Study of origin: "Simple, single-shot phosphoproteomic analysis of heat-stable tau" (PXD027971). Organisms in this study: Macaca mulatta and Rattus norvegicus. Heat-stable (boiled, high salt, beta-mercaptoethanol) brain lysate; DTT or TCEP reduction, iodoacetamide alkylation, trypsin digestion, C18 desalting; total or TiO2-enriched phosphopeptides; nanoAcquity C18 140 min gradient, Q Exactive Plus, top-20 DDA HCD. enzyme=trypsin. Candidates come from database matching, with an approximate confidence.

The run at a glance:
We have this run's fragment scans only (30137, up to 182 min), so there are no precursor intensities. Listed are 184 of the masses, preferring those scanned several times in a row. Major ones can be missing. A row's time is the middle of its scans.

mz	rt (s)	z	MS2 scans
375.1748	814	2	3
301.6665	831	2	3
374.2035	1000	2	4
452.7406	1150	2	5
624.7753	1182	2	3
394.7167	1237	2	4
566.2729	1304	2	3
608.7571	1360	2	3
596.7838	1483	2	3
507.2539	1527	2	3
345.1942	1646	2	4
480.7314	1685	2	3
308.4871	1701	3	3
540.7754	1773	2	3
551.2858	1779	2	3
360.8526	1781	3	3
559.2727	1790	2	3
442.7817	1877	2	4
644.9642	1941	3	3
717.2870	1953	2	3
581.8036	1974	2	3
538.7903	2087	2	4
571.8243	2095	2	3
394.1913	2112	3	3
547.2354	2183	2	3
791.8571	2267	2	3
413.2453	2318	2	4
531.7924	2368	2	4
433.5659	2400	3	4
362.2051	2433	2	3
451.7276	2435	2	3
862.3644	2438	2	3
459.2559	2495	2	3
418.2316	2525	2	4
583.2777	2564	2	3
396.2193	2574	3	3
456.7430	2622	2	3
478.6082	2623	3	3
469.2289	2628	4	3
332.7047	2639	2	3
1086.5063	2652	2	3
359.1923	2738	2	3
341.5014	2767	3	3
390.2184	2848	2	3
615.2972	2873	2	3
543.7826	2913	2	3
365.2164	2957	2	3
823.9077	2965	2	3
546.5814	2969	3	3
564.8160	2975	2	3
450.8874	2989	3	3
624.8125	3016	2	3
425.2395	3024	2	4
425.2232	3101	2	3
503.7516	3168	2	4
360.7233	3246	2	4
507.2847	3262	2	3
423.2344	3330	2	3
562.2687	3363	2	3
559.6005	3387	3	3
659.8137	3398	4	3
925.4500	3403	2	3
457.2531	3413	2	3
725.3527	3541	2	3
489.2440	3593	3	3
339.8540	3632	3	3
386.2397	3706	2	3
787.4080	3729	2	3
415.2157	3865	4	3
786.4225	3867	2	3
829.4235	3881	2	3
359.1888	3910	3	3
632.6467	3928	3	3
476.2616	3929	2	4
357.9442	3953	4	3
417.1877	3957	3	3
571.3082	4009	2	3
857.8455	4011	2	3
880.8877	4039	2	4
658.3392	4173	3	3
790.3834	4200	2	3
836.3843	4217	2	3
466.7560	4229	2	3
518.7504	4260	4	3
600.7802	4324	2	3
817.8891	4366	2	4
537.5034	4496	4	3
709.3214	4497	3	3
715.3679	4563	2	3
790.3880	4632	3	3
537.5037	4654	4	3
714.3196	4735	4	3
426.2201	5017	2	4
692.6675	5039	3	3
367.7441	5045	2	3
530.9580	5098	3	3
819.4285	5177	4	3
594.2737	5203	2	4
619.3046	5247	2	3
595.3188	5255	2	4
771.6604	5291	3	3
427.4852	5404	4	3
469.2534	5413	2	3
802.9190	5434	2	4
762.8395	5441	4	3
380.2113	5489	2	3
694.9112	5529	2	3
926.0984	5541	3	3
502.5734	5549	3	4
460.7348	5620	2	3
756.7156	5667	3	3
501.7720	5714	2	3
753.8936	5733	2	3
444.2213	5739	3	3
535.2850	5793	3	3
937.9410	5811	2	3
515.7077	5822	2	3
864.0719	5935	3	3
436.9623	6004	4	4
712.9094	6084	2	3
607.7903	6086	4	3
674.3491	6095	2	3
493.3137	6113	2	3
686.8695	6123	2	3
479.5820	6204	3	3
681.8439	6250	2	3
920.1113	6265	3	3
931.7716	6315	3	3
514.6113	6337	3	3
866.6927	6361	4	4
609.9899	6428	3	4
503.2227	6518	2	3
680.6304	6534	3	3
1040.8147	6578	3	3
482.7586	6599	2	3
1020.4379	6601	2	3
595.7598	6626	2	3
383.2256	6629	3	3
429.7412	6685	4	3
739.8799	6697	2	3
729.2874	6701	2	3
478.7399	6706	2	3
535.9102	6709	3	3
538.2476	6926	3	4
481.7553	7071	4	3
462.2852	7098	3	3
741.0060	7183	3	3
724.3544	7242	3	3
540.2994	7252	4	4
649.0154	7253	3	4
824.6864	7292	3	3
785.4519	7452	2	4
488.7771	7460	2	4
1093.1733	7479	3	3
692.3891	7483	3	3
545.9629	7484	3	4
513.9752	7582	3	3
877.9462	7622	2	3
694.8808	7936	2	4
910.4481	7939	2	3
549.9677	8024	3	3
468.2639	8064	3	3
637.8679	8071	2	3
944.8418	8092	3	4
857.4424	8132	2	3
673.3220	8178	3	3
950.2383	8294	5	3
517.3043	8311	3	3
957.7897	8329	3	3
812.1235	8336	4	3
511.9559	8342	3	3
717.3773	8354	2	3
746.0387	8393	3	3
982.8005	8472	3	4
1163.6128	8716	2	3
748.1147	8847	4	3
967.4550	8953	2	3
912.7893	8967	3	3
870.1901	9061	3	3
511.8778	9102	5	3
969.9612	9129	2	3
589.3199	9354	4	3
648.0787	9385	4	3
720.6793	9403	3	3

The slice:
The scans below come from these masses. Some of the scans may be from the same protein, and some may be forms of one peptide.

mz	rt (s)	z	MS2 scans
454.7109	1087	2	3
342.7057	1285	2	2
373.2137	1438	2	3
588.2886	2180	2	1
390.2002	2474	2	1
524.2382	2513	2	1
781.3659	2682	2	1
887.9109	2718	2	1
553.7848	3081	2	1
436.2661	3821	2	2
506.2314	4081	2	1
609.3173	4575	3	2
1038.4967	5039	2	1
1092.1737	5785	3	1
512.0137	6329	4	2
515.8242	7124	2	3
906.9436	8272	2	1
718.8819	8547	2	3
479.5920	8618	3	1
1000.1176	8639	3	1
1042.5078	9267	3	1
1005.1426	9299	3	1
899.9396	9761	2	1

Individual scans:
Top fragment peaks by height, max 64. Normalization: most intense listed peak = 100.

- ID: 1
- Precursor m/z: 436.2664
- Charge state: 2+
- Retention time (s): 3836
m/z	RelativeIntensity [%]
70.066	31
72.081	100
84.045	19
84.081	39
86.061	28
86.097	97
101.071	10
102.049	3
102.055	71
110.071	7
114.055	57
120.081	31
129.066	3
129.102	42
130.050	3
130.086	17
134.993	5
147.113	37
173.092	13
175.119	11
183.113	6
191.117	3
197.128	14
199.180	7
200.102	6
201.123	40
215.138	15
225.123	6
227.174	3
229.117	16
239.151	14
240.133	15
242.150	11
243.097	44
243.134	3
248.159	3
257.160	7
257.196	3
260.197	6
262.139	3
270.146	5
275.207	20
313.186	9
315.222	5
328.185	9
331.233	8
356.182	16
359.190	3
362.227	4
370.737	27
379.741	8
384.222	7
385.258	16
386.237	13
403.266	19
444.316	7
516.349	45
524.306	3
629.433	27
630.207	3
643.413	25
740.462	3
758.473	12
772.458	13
Peak identities: 147.113 -> y1, 275.207 -> y2, 403.266 -> y3, 516.349 -> y4, 629.433 -> y5, 315.222 -> y5(2+), 758.473 -> y6, 379.741 -> y6(2+), 114.055 -> b1, 243.097 -> b2, 356.182 -> b3, 129.102 -> y1-18, 130.086 -> y1-17, 257.196 -> y2-18, 385.258 -> y3-18, 386.237 -> y3-17, 740.462 -> y6-18, 370.737 -> y6-18(2+), 86.061 -> a1, 328.185 -> a3, 199.180 -> int(LI-28), 215.138 -> int(EL-28), 225.123 -> int(EL-18), 227.174 -> int(LI), 242.150 -> int(IQ), 243.134 -> int(EL), 257.160 -> int(QK), 84.045 -> Imm-E-18, 84.081 -> Imm-K-17, 86.097 -> Imm-L/I, 101.071 -> Imm-Q, 102.055 -> Imm-E
Suggested sequence: [Acetyl]-AELIQKK
Confidence in the match: near certain
Alternative assignments: n/a
Protein: Prefoldin subunit 6 (PFDN6, I0FNG3)

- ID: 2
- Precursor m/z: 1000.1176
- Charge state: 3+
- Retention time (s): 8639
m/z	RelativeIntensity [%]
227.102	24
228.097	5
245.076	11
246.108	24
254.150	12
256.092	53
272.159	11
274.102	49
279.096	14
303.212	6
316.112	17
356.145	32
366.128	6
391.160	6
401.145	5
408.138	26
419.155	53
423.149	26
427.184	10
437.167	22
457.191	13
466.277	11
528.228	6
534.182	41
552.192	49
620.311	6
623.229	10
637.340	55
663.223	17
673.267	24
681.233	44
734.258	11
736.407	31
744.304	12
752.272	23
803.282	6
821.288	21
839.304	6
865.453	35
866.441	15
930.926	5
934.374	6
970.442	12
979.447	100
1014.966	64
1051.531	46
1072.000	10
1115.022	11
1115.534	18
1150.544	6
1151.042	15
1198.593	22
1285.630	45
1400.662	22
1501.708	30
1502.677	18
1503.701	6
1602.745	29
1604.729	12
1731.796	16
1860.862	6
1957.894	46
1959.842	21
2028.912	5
Peak identities: 303.212 -> y2, 466.277 -> y3, 637.340 -> y5, 736.407 -> y6, 865.453 -> y7, 1051.531 -> y8, 1198.593 -> y9, 1285.630 -> y10, 1400.662 -> y11, 620.311 -> y5-17
Suggested sequence: [Acetyl]-MSVTYDDSVGVEVSSDSFWEVGNYKR
Confidence in the match: very likely
Alternative assignments: n/a
Protein: Protein kinase C and casein kinase substrate in neurons 2 protein (Pacsin2, Q9QY17, Rattus norvegicus)

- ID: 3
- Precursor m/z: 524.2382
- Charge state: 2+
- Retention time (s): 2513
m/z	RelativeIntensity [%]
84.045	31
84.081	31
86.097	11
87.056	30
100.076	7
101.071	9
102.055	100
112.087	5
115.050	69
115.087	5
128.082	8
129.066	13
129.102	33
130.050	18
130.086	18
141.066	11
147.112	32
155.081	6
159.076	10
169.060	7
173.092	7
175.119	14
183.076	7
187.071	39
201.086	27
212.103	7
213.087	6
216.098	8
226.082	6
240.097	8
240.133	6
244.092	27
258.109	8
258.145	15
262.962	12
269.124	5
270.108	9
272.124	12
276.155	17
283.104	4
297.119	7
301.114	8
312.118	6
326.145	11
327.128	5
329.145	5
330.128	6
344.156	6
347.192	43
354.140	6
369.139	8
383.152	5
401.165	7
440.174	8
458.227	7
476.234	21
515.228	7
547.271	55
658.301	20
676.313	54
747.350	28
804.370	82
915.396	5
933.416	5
Peak identities: 147.112 -> y1, 276.155 -> y2, 347.192 -> y3, 476.234 -> y4, 547.271 -> y5, 676.313 -> y6, 747.350 -> y7, 804.370 -> y8, 933.416 -> y9, 115.050 -> b2, 244.092 -> b3, 301.114 -> b4, 129.102 -> y1-18, 130.086 -> y1-17, 258.145 -> y2-18, 458.227 -> y4-18, 658.301 -> y6-18, 915.396 -> y9-18, 226.082 -> b3-18, 283.104 -> b4-18, 354.140 -> b5-18, 87.056 -> a2, 216.098 -> a3, 515.228 -> parent-18(2+), 101.071 -> int(GA-28), 129.066 -> int(GA), 159.076 -> int(GE-28), 169.060 -> int(GE-18), 173.092 -> int(AE-28), 183.076 -> int(AE-18), 187.071 -> int(GE), 201.086 -> int(AE), 240.097 -> int(EGA-18), 258.109 -> int(EGA), 272.124 -> int(AEA), 312.118 -> int(EAE-18), 329.145 -> int(GAEA), 330.128 -> int(EAE), 401.165 -> int(AEAE), 84.045 -> Imm-E-18, 84.081 -> Imm-K-17, 102.055 -> Imm-E
Suggested sequence: GGEGAEAEAEK
Confidence in the match: very likely
Alternative assignments: n/a
Protein: Metallothionein (MT3, F7C8V1)

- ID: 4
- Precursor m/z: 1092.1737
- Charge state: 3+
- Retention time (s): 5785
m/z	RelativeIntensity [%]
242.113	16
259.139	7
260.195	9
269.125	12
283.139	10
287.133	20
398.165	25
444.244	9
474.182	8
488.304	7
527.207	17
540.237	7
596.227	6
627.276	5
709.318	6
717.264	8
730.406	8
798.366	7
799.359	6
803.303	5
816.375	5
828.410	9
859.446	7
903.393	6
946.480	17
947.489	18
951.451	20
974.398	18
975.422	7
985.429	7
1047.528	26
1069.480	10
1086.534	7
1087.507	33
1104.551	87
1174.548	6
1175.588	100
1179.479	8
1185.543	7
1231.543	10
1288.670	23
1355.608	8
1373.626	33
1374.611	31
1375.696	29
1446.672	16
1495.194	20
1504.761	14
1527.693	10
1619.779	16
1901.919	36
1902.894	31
Peak identities: 260.195 -> y2, 488.304 -> y4, 730.406 -> y6, 859.446 -> y7, 946.480 -> y8, 1047.528 -> y9, 1104.551 -> y10, 1175.588 -> y11, 1288.670 -> y12, 1375.696 -> y13, 1504.761 -> y14, 1619.779 -> y15, 1901.919 -> y18, 951.451 -> y18(2+), 287.133 -> b4, 1373.626 -> b14, 1527.693 -> b16, 1086.534 -> y10-18, 1087.507 -> y10-17, 269.125 -> b4-18, 540.237 -> b7-18, 627.276 -> b8-18, 1355.608 -> b14-18, 985.429 -> b20-17(2+), 259.139 -> a4, 242.113 -> int(GSP), 283.139 -> int(PGQ), 398.165 -> int(PGQD), 474.182 -> int(PSSSD), 527.207 -> int(PGQDE), 947.489 -> y8 13C
Suggested sequence: AAGSPSSSDQDEKLPGQDESIAGTSEQNDILK
Confidence in the match: very likely
Alternative assignments: n/a
Protein: BAT2 N-terminal domain-containing protein (EGK_01965, G7MFB9)

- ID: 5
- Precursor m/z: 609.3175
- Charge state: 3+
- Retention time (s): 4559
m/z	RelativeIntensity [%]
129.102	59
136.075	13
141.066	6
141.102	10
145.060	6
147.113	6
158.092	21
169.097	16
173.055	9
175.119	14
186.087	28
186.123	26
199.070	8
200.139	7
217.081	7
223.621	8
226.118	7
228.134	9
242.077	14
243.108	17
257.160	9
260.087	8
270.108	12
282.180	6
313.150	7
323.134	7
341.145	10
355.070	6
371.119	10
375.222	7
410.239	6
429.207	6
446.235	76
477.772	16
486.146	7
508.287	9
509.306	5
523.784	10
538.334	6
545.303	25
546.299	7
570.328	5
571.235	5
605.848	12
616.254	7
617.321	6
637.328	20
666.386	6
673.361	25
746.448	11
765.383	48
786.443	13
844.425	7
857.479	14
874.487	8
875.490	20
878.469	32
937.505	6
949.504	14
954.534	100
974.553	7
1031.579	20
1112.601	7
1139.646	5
Peak identities: 175.119 -> y1, 446.235 -> y4, 223.621 -> y4(2+), 545.303 -> y5, 673.361 -> y6, 786.443 -> y7, 857.479 -> y8, 954.534 -> y9, 477.772 -> y9(2+), 1139.646 -> y11, 570.328 -> y11(2+), 605.848 -> y12(2+), 173.055 -> b2, 260.087 -> b3, 616.254 -> b6, 158.092 -> y1-17, 429.207 -> y4-17, 937.505 -> y9-17, 242.077 -> b3-18, 371.119 -> b4-18, 486.146 -> b5-17, 145.060 -> a2, 141.102 -> int(PA-28), 169.097 -> int(PA), 186.123 -> int(GK), 199.070 -> int(SE-18), 200.139 -> int(NL-28), 217.081 -> int(SE), 228.134 -> int(NL), 257.160 -> int(AGK), 282.180 -> int(PAL), 410.239 -> int(PALQ), 509.306 -> int(PALQV)
Suggested sequence: DGSENLAGKPALQVPSSR
Confidence in the match: near certain
Alternative assignments: n/a
Protein: WAS/WASL-interacting protein family member 2 (WIPF2, G7NI88)

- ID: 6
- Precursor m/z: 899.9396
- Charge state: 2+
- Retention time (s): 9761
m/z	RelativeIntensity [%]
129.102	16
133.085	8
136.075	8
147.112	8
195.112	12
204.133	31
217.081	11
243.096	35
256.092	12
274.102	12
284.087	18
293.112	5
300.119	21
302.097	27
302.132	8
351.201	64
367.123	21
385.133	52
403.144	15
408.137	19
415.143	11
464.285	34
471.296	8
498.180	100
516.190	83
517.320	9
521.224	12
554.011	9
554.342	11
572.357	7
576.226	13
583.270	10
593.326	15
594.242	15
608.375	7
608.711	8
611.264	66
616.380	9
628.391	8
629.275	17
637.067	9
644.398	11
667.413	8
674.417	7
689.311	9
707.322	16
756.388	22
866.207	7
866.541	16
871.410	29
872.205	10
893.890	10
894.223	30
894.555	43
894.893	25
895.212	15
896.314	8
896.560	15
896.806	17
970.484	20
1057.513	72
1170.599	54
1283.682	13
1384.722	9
Peak identities: 147.112 -> y1, 204.133 -> y2, 351.201 -> y3, 464.285 -> y4, 593.326 -> y5, 756.388 -> y6, 871.410 -> y7, 970.484 -> y8, 1057.513 -> y9, 1170.599 -> y10, 1283.682 -> y11, 1384.722 -> y12, 243.096 -> b2, 300.119 -> b3, 415.143 -> b4, 516.190 -> b5, 629.275 -> b6, 129.102 -> y1-18, 498.180 -> b5-18, 611.264 -> b6-18, 217.081 -> int(DT), 256.092 -> int(GDT-18), 274.102 -> int(GDT), 284.087 -> int(EGD-18), 293.112 -> int(YE), 302.097 -> int(EGD), 302.132 -> int(SVD), 403.144 -> int(EGDT), 408.137 -> int(DYE), 521.224 -> int(DYEI), 136.075 -> Imm-Y
Suggested sequence: [Acetyl]-AEGDTLLSVDYEIFGK
Confidence in the match: toss-up
Alternative assignments: [Acetyl]-AEGDTLISVDYEIFGK (toss-up)
Protein: Acylphosphatase (ACYP1, H9EWH1)

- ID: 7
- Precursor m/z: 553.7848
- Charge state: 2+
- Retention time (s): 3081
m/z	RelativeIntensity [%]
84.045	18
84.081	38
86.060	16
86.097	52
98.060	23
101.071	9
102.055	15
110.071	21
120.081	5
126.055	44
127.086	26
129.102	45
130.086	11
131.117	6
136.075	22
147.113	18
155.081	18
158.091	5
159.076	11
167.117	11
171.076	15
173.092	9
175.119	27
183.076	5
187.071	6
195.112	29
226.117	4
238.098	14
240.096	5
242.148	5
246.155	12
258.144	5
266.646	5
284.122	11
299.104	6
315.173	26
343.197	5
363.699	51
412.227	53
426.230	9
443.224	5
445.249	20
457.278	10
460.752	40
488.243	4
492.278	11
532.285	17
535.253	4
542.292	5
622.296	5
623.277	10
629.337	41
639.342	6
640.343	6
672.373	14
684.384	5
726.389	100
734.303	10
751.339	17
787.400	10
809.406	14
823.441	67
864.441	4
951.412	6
Peak identities: 175.119 -> y1, 532.285 -> y4, 629.337 -> y5, 315.173 -> y5(2+), 726.389 -> y6, 363.699 -> y6(2+), 823.441 -> y7, 412.227 -> y7(2+), 460.752 -> y8(2+), 187.071 -> b2, 284.122 -> b3, 158.091 -> y1-17, 159.076 -> a2, 167.117 -> int(PP-28), 195.112 -> int(PP), 136.075 -> Imm-Y
Suggested sequence: DAPPPPPPYR
Confidence in the match: near certain
Alternative assignments: n/a
Protein: WAS/WASL-interacting protein family member 2 (WIPF2, G7NI88)

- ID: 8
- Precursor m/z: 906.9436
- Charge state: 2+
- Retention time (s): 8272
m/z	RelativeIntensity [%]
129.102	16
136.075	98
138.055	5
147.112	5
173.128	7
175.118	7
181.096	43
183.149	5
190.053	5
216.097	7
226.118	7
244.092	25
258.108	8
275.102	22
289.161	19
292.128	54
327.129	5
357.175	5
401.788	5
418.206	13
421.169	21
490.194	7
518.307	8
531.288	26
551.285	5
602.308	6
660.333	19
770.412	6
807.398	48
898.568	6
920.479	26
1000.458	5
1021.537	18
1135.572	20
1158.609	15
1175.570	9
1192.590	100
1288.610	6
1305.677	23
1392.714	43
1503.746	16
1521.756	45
Peak identities: 175.118 -> y1, 289.161 -> y2, 418.206 -> y3, 531.288 -> y4, 660.333 -> y5, 807.398 -> y6, 920.479 -> y7, 1021.537 -> y8, 1135.572 -> y9, 1192.590 -> y10, 1305.677 -> y11, 1392.714 -> y12, 1521.756 -> y13, 292.128 -> b2, 421.169 -> b3, 1175.570 -> y10-17, 1503.746 -> y13-18, 275.102 -> b2-17, 490.194 -> b4-18, 216.097 -> int(NT), 244.092 -> int(EN), 258.108 -> int(QE), 357.175 -> int(LEN), 136.075 -> Imm-Y
Suggested sequence: YQESLGNTIFELENR
Confidence in the match: near certain
Alternative assignments: n/a
Protein: RING-type E3 ubiquitin transferase (PJA2, I0FWU1)

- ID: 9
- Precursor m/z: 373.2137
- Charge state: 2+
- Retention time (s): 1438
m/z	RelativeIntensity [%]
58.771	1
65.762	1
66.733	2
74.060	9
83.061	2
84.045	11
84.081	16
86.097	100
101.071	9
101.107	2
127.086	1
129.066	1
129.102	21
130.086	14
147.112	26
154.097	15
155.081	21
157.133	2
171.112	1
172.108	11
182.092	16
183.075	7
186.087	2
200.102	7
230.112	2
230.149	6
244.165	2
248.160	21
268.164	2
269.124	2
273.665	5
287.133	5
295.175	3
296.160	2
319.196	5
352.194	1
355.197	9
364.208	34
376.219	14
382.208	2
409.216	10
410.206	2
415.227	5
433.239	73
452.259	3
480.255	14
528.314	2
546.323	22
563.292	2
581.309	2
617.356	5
Peak identities: 147.112 -> y1, 248.160 -> y2, 319.196 -> y3, 376.219 -> y4, 433.239 -> y5, 546.323 -> y6, 273.665 -> y6(2+), 617.356 -> y7, 200.102 -> b2, 129.102 -> y1-18, 130.086 -> y1-17, 230.149 -> y2-18, 415.227 -> y5-18, 528.314 -> y6-18, 182.092 -> b2-18, 183.075 -> b2-17, 295.175 -> b3-18, 296.160 -> b3-17, 352.194 -> b4-18, 409.216 -> b5-18, 410.206 -> b5-17, 480.255 -> b6-18, 101.071 -> a1, 172.108 -> a2, 364.208 -> parent-18(2+), 129.066 -> int(GA), 171.112 -> int(LG), 186.087 -> int(GGA), 230.112 -> int(GAT), 287.133 -> int(GGAT), 74.060 -> Imm-T, 84.045 -> Imm-Q-17, 84.081 -> Imm-K-17, 86.097 -> Imm-L/I, 101.107 -> Imm-K
Suggested sequence: QALGGATK
Confidence in the match: near certain
Alternative assignments: n/a
Protein: Complexin-2 (Cplx2, P84087, Rattus norvegicus) (or a close relative)

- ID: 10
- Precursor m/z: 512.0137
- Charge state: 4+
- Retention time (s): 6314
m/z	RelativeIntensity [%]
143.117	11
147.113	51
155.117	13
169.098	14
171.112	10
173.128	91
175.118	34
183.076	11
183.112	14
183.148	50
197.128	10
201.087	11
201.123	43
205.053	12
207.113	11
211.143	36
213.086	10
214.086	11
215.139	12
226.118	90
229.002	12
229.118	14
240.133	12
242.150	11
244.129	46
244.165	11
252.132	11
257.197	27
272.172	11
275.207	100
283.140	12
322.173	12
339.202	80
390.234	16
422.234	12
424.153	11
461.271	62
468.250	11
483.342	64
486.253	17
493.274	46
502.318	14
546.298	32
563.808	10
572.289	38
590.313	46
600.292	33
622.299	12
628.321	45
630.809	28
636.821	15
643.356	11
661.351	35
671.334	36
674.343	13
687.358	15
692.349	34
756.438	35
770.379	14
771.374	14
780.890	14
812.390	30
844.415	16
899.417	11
Peak identities: nothing assigned
Suggested sequence: not identified

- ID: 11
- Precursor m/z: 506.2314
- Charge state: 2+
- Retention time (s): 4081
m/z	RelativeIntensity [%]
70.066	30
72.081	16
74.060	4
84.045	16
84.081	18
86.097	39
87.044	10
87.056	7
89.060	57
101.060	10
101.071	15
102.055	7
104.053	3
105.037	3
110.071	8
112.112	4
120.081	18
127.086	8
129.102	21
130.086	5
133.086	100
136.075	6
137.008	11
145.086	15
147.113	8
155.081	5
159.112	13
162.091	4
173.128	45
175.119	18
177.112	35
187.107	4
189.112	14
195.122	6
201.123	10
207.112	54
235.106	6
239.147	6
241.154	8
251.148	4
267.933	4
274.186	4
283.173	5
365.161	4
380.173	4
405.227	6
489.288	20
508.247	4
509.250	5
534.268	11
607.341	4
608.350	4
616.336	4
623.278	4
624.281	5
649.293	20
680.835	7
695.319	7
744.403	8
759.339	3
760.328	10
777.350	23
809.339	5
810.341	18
Peak identities: 175.119 -> y1, 274.186 -> y2, 405.227 -> y3, 534.268 -> y4, 649.293 -> y5, 777.350 -> y6, 235.106 -> b2, 759.339 -> y6-18, 760.328 -> y6-17, 380.173 -> y6-18(2+), 207.112 -> a2, 72.081 -> Imm-V, 84.045 -> Imm-E-18, 101.071 -> Imm-Q, 102.055 -> Imm-E, 104.053 -> Imm-M, 120.081 -> Imm-F
Suggested sequence: SFQDEMVR
Confidence in the match: near certain
Alternative assignments: n/a
Protein: RING-type E3 ubiquitin transferase (PJA2, I0FWU1)

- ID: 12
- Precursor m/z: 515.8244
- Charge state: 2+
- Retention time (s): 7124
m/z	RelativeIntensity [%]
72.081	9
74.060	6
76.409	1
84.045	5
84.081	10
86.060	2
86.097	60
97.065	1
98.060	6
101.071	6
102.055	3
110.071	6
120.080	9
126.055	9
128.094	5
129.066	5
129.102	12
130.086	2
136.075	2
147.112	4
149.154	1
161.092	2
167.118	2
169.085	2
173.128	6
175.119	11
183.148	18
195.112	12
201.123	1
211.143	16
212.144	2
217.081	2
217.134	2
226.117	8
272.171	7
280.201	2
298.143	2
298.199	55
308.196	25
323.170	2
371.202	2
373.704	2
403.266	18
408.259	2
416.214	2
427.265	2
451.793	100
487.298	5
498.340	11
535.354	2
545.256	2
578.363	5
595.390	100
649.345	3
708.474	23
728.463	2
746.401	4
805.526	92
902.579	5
Peak identities: 175.119 -> y1, 498.340 -> y4, 595.390 -> y5, 298.199 -> y5(2+), 708.474 -> y6, 805.526 -> y7, 403.266 -> y7(2+), 902.579 -> y8, 451.793 -> y8(2+), 129.066 -> b2, 226.117 -> b3, 323.170 -> b4, 578.363 -> y5-17, 101.071 -> a2, 167.118 -> int(PP-28), 183.148 -> int(PL-28), 195.112 -> int(PP), 211.143 -> int(PL), 308.196 -> int(PPL), 86.097 -> Imm-L/I
Suggested sequence: GAPPLPPILR
Confidence in the match: near certain
Alternative assignments: n/a
Protein: WAS/WASL-interacting protein family member 2 (WIPF2, G7NI88)

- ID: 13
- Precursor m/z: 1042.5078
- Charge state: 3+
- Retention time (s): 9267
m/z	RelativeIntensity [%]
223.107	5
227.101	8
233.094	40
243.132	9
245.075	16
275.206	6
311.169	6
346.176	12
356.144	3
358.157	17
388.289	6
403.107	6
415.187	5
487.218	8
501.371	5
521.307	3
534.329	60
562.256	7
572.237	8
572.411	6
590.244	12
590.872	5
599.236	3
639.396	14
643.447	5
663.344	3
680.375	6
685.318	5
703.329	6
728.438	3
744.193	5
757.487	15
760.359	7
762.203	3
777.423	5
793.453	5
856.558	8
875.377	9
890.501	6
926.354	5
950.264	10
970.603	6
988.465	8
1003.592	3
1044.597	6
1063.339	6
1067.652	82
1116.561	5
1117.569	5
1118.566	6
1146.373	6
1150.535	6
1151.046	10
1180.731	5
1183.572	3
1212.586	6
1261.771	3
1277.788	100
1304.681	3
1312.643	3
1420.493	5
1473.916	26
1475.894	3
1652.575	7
Peak identities: 275.206 -> y2, 388.289 -> y3, 501.371 -> y4, 572.411 -> y5, 643.447 -> y6, 757.487 -> y7, 856.558 -> y8, 970.603 -> y9, 1067.652 -> y10, 534.329 -> y10(2+), 1180.731 -> y11, 590.872 -> y11(2+), 1277.788 -> y12, 639.396 -> y12(2+), 1473.916 -> y14, 1183.572 -> y22(2+), 233.094 -> b2, 346.176 -> b3, 590.244 -> b5, 703.329 -> b6, 760.359 -> b7, 1652.575 -> b15, 572.237 -> b5-18, 685.318 -> b6-18, 243.132 -> int(LE), 245.075 -> int(ED), 311.169 -> int(PNV), 358.157 -> int(LED), 403.107 -> int(GDDD), 521.307 -> int(PLPNV)
Suggested sequence: TMLEDLGMDDEGDDDPVPLPNVNAAILKK
Confidence in the match: near certain
Alternative assignments: n/a
Protein: S-phase kinase-associated protein 1 (Skp1, Q6PEC4, Rattus norvegicus)

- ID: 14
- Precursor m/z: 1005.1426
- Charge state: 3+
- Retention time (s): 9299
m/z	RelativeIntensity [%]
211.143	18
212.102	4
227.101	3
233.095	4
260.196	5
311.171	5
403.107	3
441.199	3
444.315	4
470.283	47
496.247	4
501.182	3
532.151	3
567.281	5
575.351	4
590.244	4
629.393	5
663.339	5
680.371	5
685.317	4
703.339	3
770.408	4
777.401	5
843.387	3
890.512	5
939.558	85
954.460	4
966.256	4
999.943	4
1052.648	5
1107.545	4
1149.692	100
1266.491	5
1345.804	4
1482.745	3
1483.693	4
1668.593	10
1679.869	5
Against scan 13, the neutral mass is about 112.10 Da lighter. The peaks in common include that scan's b2, b5 and b6.
Peak identities: 260.196 -> y2, 444.315 -> y4, 629.393 -> y6, 939.558 -> y9, 470.283 -> y9(2+), 1052.648 -> y10, 1149.692 -> y11, 575.351 -> y11(2+), 1345.804 -> y13, 233.095 -> b2, 590.244 -> b5, 703.339 -> b6, 1266.491 -> b11, 1668.593 -> b15, 685.317 -> b6-18, 843.387 -> b8-64, 211.143 -> int(PL), 212.102 -> int(PN), 311.171 -> int(PNV), 403.107 -> int(GDDD), 496.247 -> int(PNVNA)
Suggested sequence: TMLEDLGM[Oxidation]DDEGDDDPVPLPNVNAAILK
Confidence in the match: very likely
Alternative assignments: n/a
Protein: S-phase kinase-associated protein 1 (Skp1, Q6PEC4, Rattus norvegicus)

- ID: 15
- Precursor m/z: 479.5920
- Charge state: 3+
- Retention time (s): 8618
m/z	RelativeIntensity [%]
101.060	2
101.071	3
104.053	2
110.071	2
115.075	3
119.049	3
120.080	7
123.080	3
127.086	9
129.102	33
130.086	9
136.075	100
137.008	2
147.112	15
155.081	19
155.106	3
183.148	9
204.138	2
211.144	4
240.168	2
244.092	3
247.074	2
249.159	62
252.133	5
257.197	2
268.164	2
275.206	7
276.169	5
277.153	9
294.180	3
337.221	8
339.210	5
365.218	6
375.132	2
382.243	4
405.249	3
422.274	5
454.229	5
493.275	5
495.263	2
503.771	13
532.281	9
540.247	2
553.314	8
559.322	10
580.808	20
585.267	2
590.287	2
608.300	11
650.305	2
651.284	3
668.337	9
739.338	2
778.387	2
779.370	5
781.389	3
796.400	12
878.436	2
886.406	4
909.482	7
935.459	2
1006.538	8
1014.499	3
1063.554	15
Peak identities: 147.112 -> y1, 275.206 -> y2, 422.274 -> y3, 553.314 -> y4, 668.337 -> y5, 796.400 -> y6, 909.482 -> y7, 1006.538 -> y8, 503.771 -> y8(2+), 1063.554 -> y9, 532.281 -> y9(2+), 580.808 -> y10(2+), 277.153 -> b2, 129.102 -> y1-18, 130.086 -> y1-17, 257.197 -> y2-18, 405.249 -> y3-17, 778.387 -> y6-18, 779.370 -> y6-17, 495.263 -> y8-17(2+), 249.159 -> a2, 127.086 -> int(PG-28), 155.081 -> int(PG), 183.148 -> int(LP-28), 211.144 -> int(LP), 244.092 -> int(QD), 247.074 -> int(DM), 252.133 -> int(PGP), 268.164 -> int(LPG), 276.169 -> int(FK), 365.218 -> int(LPGP), 375.132 -> int(QDM), 454.229 -> int(PLQD), 493.275 -> int(PGPLQ), 585.267 -> int(PLQDM), 608.300 -> int(PGPLQD), 101.071 -> Imm-Q, 104.053 -> Imm-M, 120.080 -> Imm-F, 136.075 -> Imm-Y
Suggested sequence: YLPGPLQDMFKK
Confidence in the match: near certain
Alternative assignments: n/a
Protein: Complexin-2 (Cplx2, P84087, Rattus norvegicus) (or a close relative)

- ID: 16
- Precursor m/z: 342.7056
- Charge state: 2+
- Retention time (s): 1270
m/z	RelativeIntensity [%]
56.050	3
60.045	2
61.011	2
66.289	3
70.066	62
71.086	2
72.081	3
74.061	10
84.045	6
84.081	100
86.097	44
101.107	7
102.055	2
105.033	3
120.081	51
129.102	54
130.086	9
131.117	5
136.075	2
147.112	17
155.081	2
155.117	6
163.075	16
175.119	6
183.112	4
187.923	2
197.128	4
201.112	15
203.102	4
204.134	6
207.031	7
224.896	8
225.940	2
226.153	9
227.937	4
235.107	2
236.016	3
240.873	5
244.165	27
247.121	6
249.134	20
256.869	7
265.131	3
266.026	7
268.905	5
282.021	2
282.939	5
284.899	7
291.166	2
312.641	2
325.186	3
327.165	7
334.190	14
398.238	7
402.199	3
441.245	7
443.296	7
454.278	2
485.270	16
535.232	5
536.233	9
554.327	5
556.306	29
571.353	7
Peak identities: 147.112 -> y1, 244.165 -> y2, 398.238 -> y4, 485.270 -> y5, 556.306 -> y6, 441.245 -> b5, 129.102 -> y1-18, 130.086 -> y1-17, 226.153 -> y2-18, 183.112 -> b2-17, 327.165 -> b4-17, 101.107 -> a1, 334.190 -> parent-17(2+), 60.045 -> Imm-S, 70.066 -> Imm-P, 84.081 -> Imm-K-17
Suggested sequence: KASGPPK
Confidence in the match: near certain
Alternative assignments: n/a
Protein: Cysteine-rich protein 2 (CRIP2, H9FQ52)

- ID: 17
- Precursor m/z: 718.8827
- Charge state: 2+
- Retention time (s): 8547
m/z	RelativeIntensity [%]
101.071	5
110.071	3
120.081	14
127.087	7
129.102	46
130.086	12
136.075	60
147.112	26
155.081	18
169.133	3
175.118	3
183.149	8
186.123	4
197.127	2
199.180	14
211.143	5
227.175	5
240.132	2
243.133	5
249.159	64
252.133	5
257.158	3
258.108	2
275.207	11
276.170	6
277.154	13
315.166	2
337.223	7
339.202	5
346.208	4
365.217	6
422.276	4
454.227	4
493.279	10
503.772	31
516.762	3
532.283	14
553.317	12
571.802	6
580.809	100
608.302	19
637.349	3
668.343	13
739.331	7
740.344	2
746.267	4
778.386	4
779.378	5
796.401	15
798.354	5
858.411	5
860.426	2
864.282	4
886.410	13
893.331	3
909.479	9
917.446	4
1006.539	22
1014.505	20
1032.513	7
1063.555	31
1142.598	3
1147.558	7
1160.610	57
The same neutral mass as scan 15, at another charge. Shared peaks include that scan's y5, y6, y7, y8, y8(2+), y9, y9(2+) and y10(2+).
Peak identities: 147.112 -> y1, 275.207 -> y2, 422.276 -> y3, 553.317 -> y4, 668.343 -> y5, 796.401 -> y6, 909.479 -> y7, 1006.539 -> y8, 503.772 -> y8(2+), 1063.555 -> y9, 532.283 -> y9(2+), 1160.610 -> y10, 580.809 -> y10(2+), 637.349 -> y11(2+), 277.154 -> b2, 129.102 -> y1-18, 130.086 -> y1-17, 778.386 -> y6-18, 779.378 -> y6-17, 1142.598 -> y10-18, 571.802 -> y10-18(2+), 249.159 -> a2, 346.208 -> a3, 127.087 -> int(PG-28), 155.081 -> int(PG), 183.149 -> int(LP-28), 211.143 -> int(LP), 252.133 -> int(PGP), 276.170 -> int(FK), 339.202 -> int(PLQ), 365.217 -> int(LPGP), 454.227 -> int(PLQD), 493.279 -> int(PGPLQ), 608.302 -> int(PGPLQD), 101.071 -> Imm-Q, 120.081 -> Imm-F, 136.075 -> Imm-Y
Suggested sequence: YLPGPLQDMFKK
Confidence in the match: near certain
Alternative assignments: n/a
Protein: Complexin-2 (Cplx2, P84087, Rattus norvegicus) (or a close relative)

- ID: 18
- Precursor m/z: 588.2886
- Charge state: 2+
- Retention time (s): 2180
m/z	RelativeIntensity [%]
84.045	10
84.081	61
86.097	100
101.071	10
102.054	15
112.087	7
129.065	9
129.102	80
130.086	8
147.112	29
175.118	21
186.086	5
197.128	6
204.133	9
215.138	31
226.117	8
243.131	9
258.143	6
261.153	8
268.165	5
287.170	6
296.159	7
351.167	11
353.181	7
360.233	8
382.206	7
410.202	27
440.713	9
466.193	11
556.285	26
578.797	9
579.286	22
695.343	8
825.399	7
Peak identities: 147.112 -> y1, 204.133 -> y2, 351.167 -> y3, 466.193 -> y4, 695.343 -> y6, 440.713 -> y9(2+), 296.159 -> b3, 353.181 -> b4, 410.202 -> b5, 825.399 -> b9, 129.102 -> y1-18, 130.086 -> y1-17, 287.170 -> y3-64, 84.045 -> a1, 268.165 -> a3, 382.206 -> a5, 556.285 -> parent-64(2+), 579.286 -> parent-18(2+), 129.065 -> int(GA), 186.086 -> int(GGA), 84.081 -> Imm-K-17, 86.097 -> Imm-L/I, 101.071 -> Imm-Q
Suggested sequence: [Gln->pyro-Glu]-QALGGATKDM[Oxidation]GK
Confidence in the match: near certain
Alternative assignments: n/a
Protein: Complexin-2 (Cplx2, P84087, Rattus norvegicus) (or a close relative)

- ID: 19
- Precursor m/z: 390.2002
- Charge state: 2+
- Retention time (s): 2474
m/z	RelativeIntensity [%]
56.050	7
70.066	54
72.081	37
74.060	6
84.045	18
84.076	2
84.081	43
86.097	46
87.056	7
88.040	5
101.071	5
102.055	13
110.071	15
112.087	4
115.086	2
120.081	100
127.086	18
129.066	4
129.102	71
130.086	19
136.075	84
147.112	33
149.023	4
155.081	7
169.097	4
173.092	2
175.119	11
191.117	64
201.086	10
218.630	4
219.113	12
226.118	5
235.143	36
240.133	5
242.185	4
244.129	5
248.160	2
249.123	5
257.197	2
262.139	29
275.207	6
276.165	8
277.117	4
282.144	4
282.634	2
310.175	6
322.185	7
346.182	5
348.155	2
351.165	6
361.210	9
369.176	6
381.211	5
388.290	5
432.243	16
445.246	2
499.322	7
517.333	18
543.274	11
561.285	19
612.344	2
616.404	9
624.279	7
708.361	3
Peak identities: 147.112 -> y1, 262.139 -> y2, 361.210 -> y3, 432.243 -> y4, 561.285 -> y5, 708.361 -> y6, 219.113 -> b2, 348.155 -> b3, 129.102 -> y1-18, 130.086 -> y1-17, 244.129 -> y2-18, 543.274 -> y5-18, 191.117 -> a2, 72.081 -> Imm-V, 84.045 -> Imm-E-18, 84.081 -> Imm-K-17, 88.040 -> Imm-D, 102.055 -> Imm-E, 120.081 -> Imm-F
Suggested sequence: AFEAVDK
Confidence in the match: near certain
Alternative assignments: n/a
Protein: DnaJ homolog subfamily C member 8 (DNAJC8, A0A1D5QRR4)

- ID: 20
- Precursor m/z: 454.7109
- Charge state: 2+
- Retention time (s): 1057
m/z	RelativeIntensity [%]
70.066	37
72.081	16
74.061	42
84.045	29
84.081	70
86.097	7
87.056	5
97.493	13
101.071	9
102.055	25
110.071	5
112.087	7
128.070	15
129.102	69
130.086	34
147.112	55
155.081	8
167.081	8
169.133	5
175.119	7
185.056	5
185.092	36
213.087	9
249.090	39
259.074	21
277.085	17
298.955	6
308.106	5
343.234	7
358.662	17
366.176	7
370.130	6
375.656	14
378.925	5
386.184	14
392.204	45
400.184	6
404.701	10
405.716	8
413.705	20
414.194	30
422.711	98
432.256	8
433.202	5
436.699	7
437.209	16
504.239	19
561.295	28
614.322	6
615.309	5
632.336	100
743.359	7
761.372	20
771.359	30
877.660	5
Peak identities: 147.112 -> y1, 432.256 -> y3, 561.295 -> y4, 632.336 -> y5, 761.372 -> y6, 277.085 -> b2, 129.102 -> y1-18, 130.086 -> y1-17, 614.322 -> y5-18, 615.309 -> y5-17, 743.359 -> y6-18, 213.087 -> b2-64, 259.074 -> b2-18, 249.090 -> a2, 422.711 -> parent-64(2+), 84.045 -> Imm-E-18, 84.081 -> Imm-K-17, 102.055 -> Imm-E, 112.087 -> Imm-R-17
Suggested sequence: M[Oxidation]EAEREK
Confidence in the match: near certain
Alternative assignments: n/a
Protein: Complexin-2 (Cplx2, P84087, Rattus norvegicus)

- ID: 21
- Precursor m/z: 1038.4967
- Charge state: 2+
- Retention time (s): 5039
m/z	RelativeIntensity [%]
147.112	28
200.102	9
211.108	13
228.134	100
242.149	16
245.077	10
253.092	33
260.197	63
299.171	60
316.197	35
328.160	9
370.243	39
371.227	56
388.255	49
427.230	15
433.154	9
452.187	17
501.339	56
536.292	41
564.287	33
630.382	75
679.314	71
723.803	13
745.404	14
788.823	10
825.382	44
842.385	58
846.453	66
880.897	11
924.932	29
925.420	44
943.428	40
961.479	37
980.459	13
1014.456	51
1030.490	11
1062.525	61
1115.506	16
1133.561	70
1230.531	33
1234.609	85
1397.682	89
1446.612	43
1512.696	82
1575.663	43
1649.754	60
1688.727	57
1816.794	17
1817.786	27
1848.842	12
Peak identities: 147.112 -> y1, 260.197 -> y2, 388.255 -> y3, 501.339 -> y4, 630.382 -> y5, 745.404 -> y6, 846.453 -> y7, 961.479 -> y8, 1062.525 -> y9, 1133.561 -> y10, 1234.609 -> y11, 1397.682 -> y12, 1512.696 -> y13, 1649.754 -> y14, 825.382 -> y14(2+), 1848.842 -> y16, 924.932 -> y16(2+), 228.134 -> b2, 299.171 -> b3, 427.230 -> b4, 564.287 -> b5, 679.314 -> b6, 842.385 -> b7, 943.428 -> b8, 1014.456 -> b9, 1115.506 -> b10, 1230.531 -> b11, 1446.612 -> b13, 723.803 -> b13(2+), 1575.663 -> b14, 1688.727 -> b15, 1816.794 -> b16, 370.243 -> y3-18, 371.227 -> y3-17, 880.897 -> y15-17(2+), 980.459 -> y17-17(2+), 211.108 -> b2-17, 925.420 -> b8-18, 536.292 -> a5, 200.102 -> int(QA), 242.149 -> int(LQ), 245.077 -> int(DE), 253.092 -> int(HD), 328.160 -> int(QAQ), 433.154 -> int(TDTD), 452.187 -> int(AQHD), 1817.786 -> b16 13C
Suggested sequence: VQAQHDYTATDTDELQLK
Confidence in the match: near certain
Alternative assignments: n/a
Protein: Myc box-dependent-interacting protein 1 (EGK_05768, G7NB43)

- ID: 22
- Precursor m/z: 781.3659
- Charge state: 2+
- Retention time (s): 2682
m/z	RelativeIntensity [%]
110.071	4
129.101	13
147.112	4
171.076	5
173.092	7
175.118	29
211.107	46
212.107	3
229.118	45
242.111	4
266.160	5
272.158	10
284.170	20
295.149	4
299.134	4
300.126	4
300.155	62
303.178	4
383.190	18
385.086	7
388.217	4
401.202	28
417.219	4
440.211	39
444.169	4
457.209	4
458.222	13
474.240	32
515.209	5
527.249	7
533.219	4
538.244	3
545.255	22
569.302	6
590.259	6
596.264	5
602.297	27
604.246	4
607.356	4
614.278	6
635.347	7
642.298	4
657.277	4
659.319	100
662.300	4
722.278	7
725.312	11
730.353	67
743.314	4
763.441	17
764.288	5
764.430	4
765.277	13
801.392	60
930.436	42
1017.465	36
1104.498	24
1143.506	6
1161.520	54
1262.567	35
Peak identities: 175.118 -> y1, 303.178 -> y3, 417.219 -> y5, 474.240 -> y6, 602.297 -> y8, 659.319 -> y9, 730.353 -> y10, 801.392 -> y11, 930.436 -> y12, 1104.498 -> y14, 1161.520 -> y15, 1262.567 -> y16, 229.118 -> b2, 300.155 -> b3, 401.202 -> b4, 458.222 -> b5, 545.255 -> b6, 457.209 -> y6-17, 642.298 -> y9-17, 1143.506 -> y15-18, 211.107 -> b2-18, 383.190 -> b4-18, 440.211 -> b5-18, 527.249 -> b6-18, 614.278 -> b7-18, 743.314 -> b8-18, 272.158 -> a3, 173.092 -> int(AT)
Suggested sequence: [Acetyl]-SVATGSSEAAGGAGGGGAR
Confidence in the match: near certain
Alternative assignments: n/a
Protein: Protein phosphatase 1 regulatory subunit 14 (PPP1R14C, F7H817)

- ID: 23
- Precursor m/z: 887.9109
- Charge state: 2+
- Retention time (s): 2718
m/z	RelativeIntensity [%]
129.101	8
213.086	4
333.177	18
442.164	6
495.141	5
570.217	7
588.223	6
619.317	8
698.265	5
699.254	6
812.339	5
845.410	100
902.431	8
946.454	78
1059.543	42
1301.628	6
Peak identities: 619.317 -> y7, 845.410 -> y9, 946.454 -> y10, 1059.543 -> y11, 1301.628 -> y13, 588.223 -> b5, 213.086 -> b2-18, 570.217 -> b5-18, 698.265 -> b6-18, 699.254 -> b6-17, 812.339 -> b7-17
Suggested sequence: ETENNQITPESGATAGR
Confidence in the match: very likely
Alternative assignments: n/a
Protein: RING-type E3 ubiquitin transferase (PJA2, I0FWU1)

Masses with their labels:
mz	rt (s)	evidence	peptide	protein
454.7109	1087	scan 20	M[Oxidation]EAEREK	Cplx2
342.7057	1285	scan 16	KASGPPK	CRIP2
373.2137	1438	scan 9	QALGGATK	Cplx2 (or a close relative)
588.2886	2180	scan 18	[Gln->pyro-Glu]-QALGGATKDM[Oxidation]GK	Cplx2 (or a close relative)
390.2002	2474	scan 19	AFEAVDK	DNAJC8
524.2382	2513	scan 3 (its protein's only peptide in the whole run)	GGEGAEAEAEK	MT3 (rests on one peptide)
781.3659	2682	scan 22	[Acetyl]-SVATGSSEAAGGAGGGGAR	PPP1R14C
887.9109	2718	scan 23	ETENNQITPESGATAGR	PJA2
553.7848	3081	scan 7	DAPPPPPPYR	WIPF2
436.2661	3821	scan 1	[Acetyl]-AELIQKK	PFDN6
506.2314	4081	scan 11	SFQDEMVR	PJA2
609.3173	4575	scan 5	DGSENLAGKPALQVPSSR	WIPF2
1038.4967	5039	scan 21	VQAQHDYTATDTDELQLK	Myc box-dependent-interacting protein 1 (G7NB43)
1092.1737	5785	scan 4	AAGSPSSSDQDEKLPGQDESIAGTSEQNDILK	BAT2 N-terminal domain-containing protein (G7MFB9)
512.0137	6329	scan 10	no label	-
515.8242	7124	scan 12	GAPPLPPILR	WIPF2
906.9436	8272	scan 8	YQESLGNTIFELENR	PJA2
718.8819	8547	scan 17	YLPGPLQDMFKK	Cplx2 (or a close relative)
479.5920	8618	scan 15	YLPGPLQDMFKK	Cplx2 (or a close relative)
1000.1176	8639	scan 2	[Acetyl]-MSVTYDDSVGVEVSSDSFWEVGNYKR	Pacsin2
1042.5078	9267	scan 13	TMLEDLGMDDEGDDDPVPLPNVNAAILKK	Skp1
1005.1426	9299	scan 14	TMLEDLGM[Oxidation]DDEGDDDPVPLPNVNAAILK	Skp1
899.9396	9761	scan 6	[Acetyl]-AEGDTLLSVDYEIFGK (I or L uncertain)	ACYP1

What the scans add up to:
- Scans 5, 7 and 12: 3 peptides of WAS/WASL-interacting protein family member 2 (WIPF2, G7NI88). These scans cover residues 102-119, 338-347 and 431-440 of its 440 residues.
- Scans 8, 11 and 23: 3 peptides of RING-type E3 ubiquitin transferase (PJA2, I0FWU1). These scans cover residues 193-207, 259-266 and 388-404 of its 708 residues.
- Scans 9, 15, 17, 18 and 20: 4 peptides of Complexin-2 (Cplx2, P84087, Rattus norvegicus). These scans cover residues 7-18, 55-61 and 123-134 of its 134 residues. 3 of the peptides could also come from a close relative.
- Scans 13 and 14: 2 peptides of S-phase kinase-associated protein 1 (Skp1, Q6PEC4, Rattus norvegicus). These scans cover residues 29-57 of its 163 residues.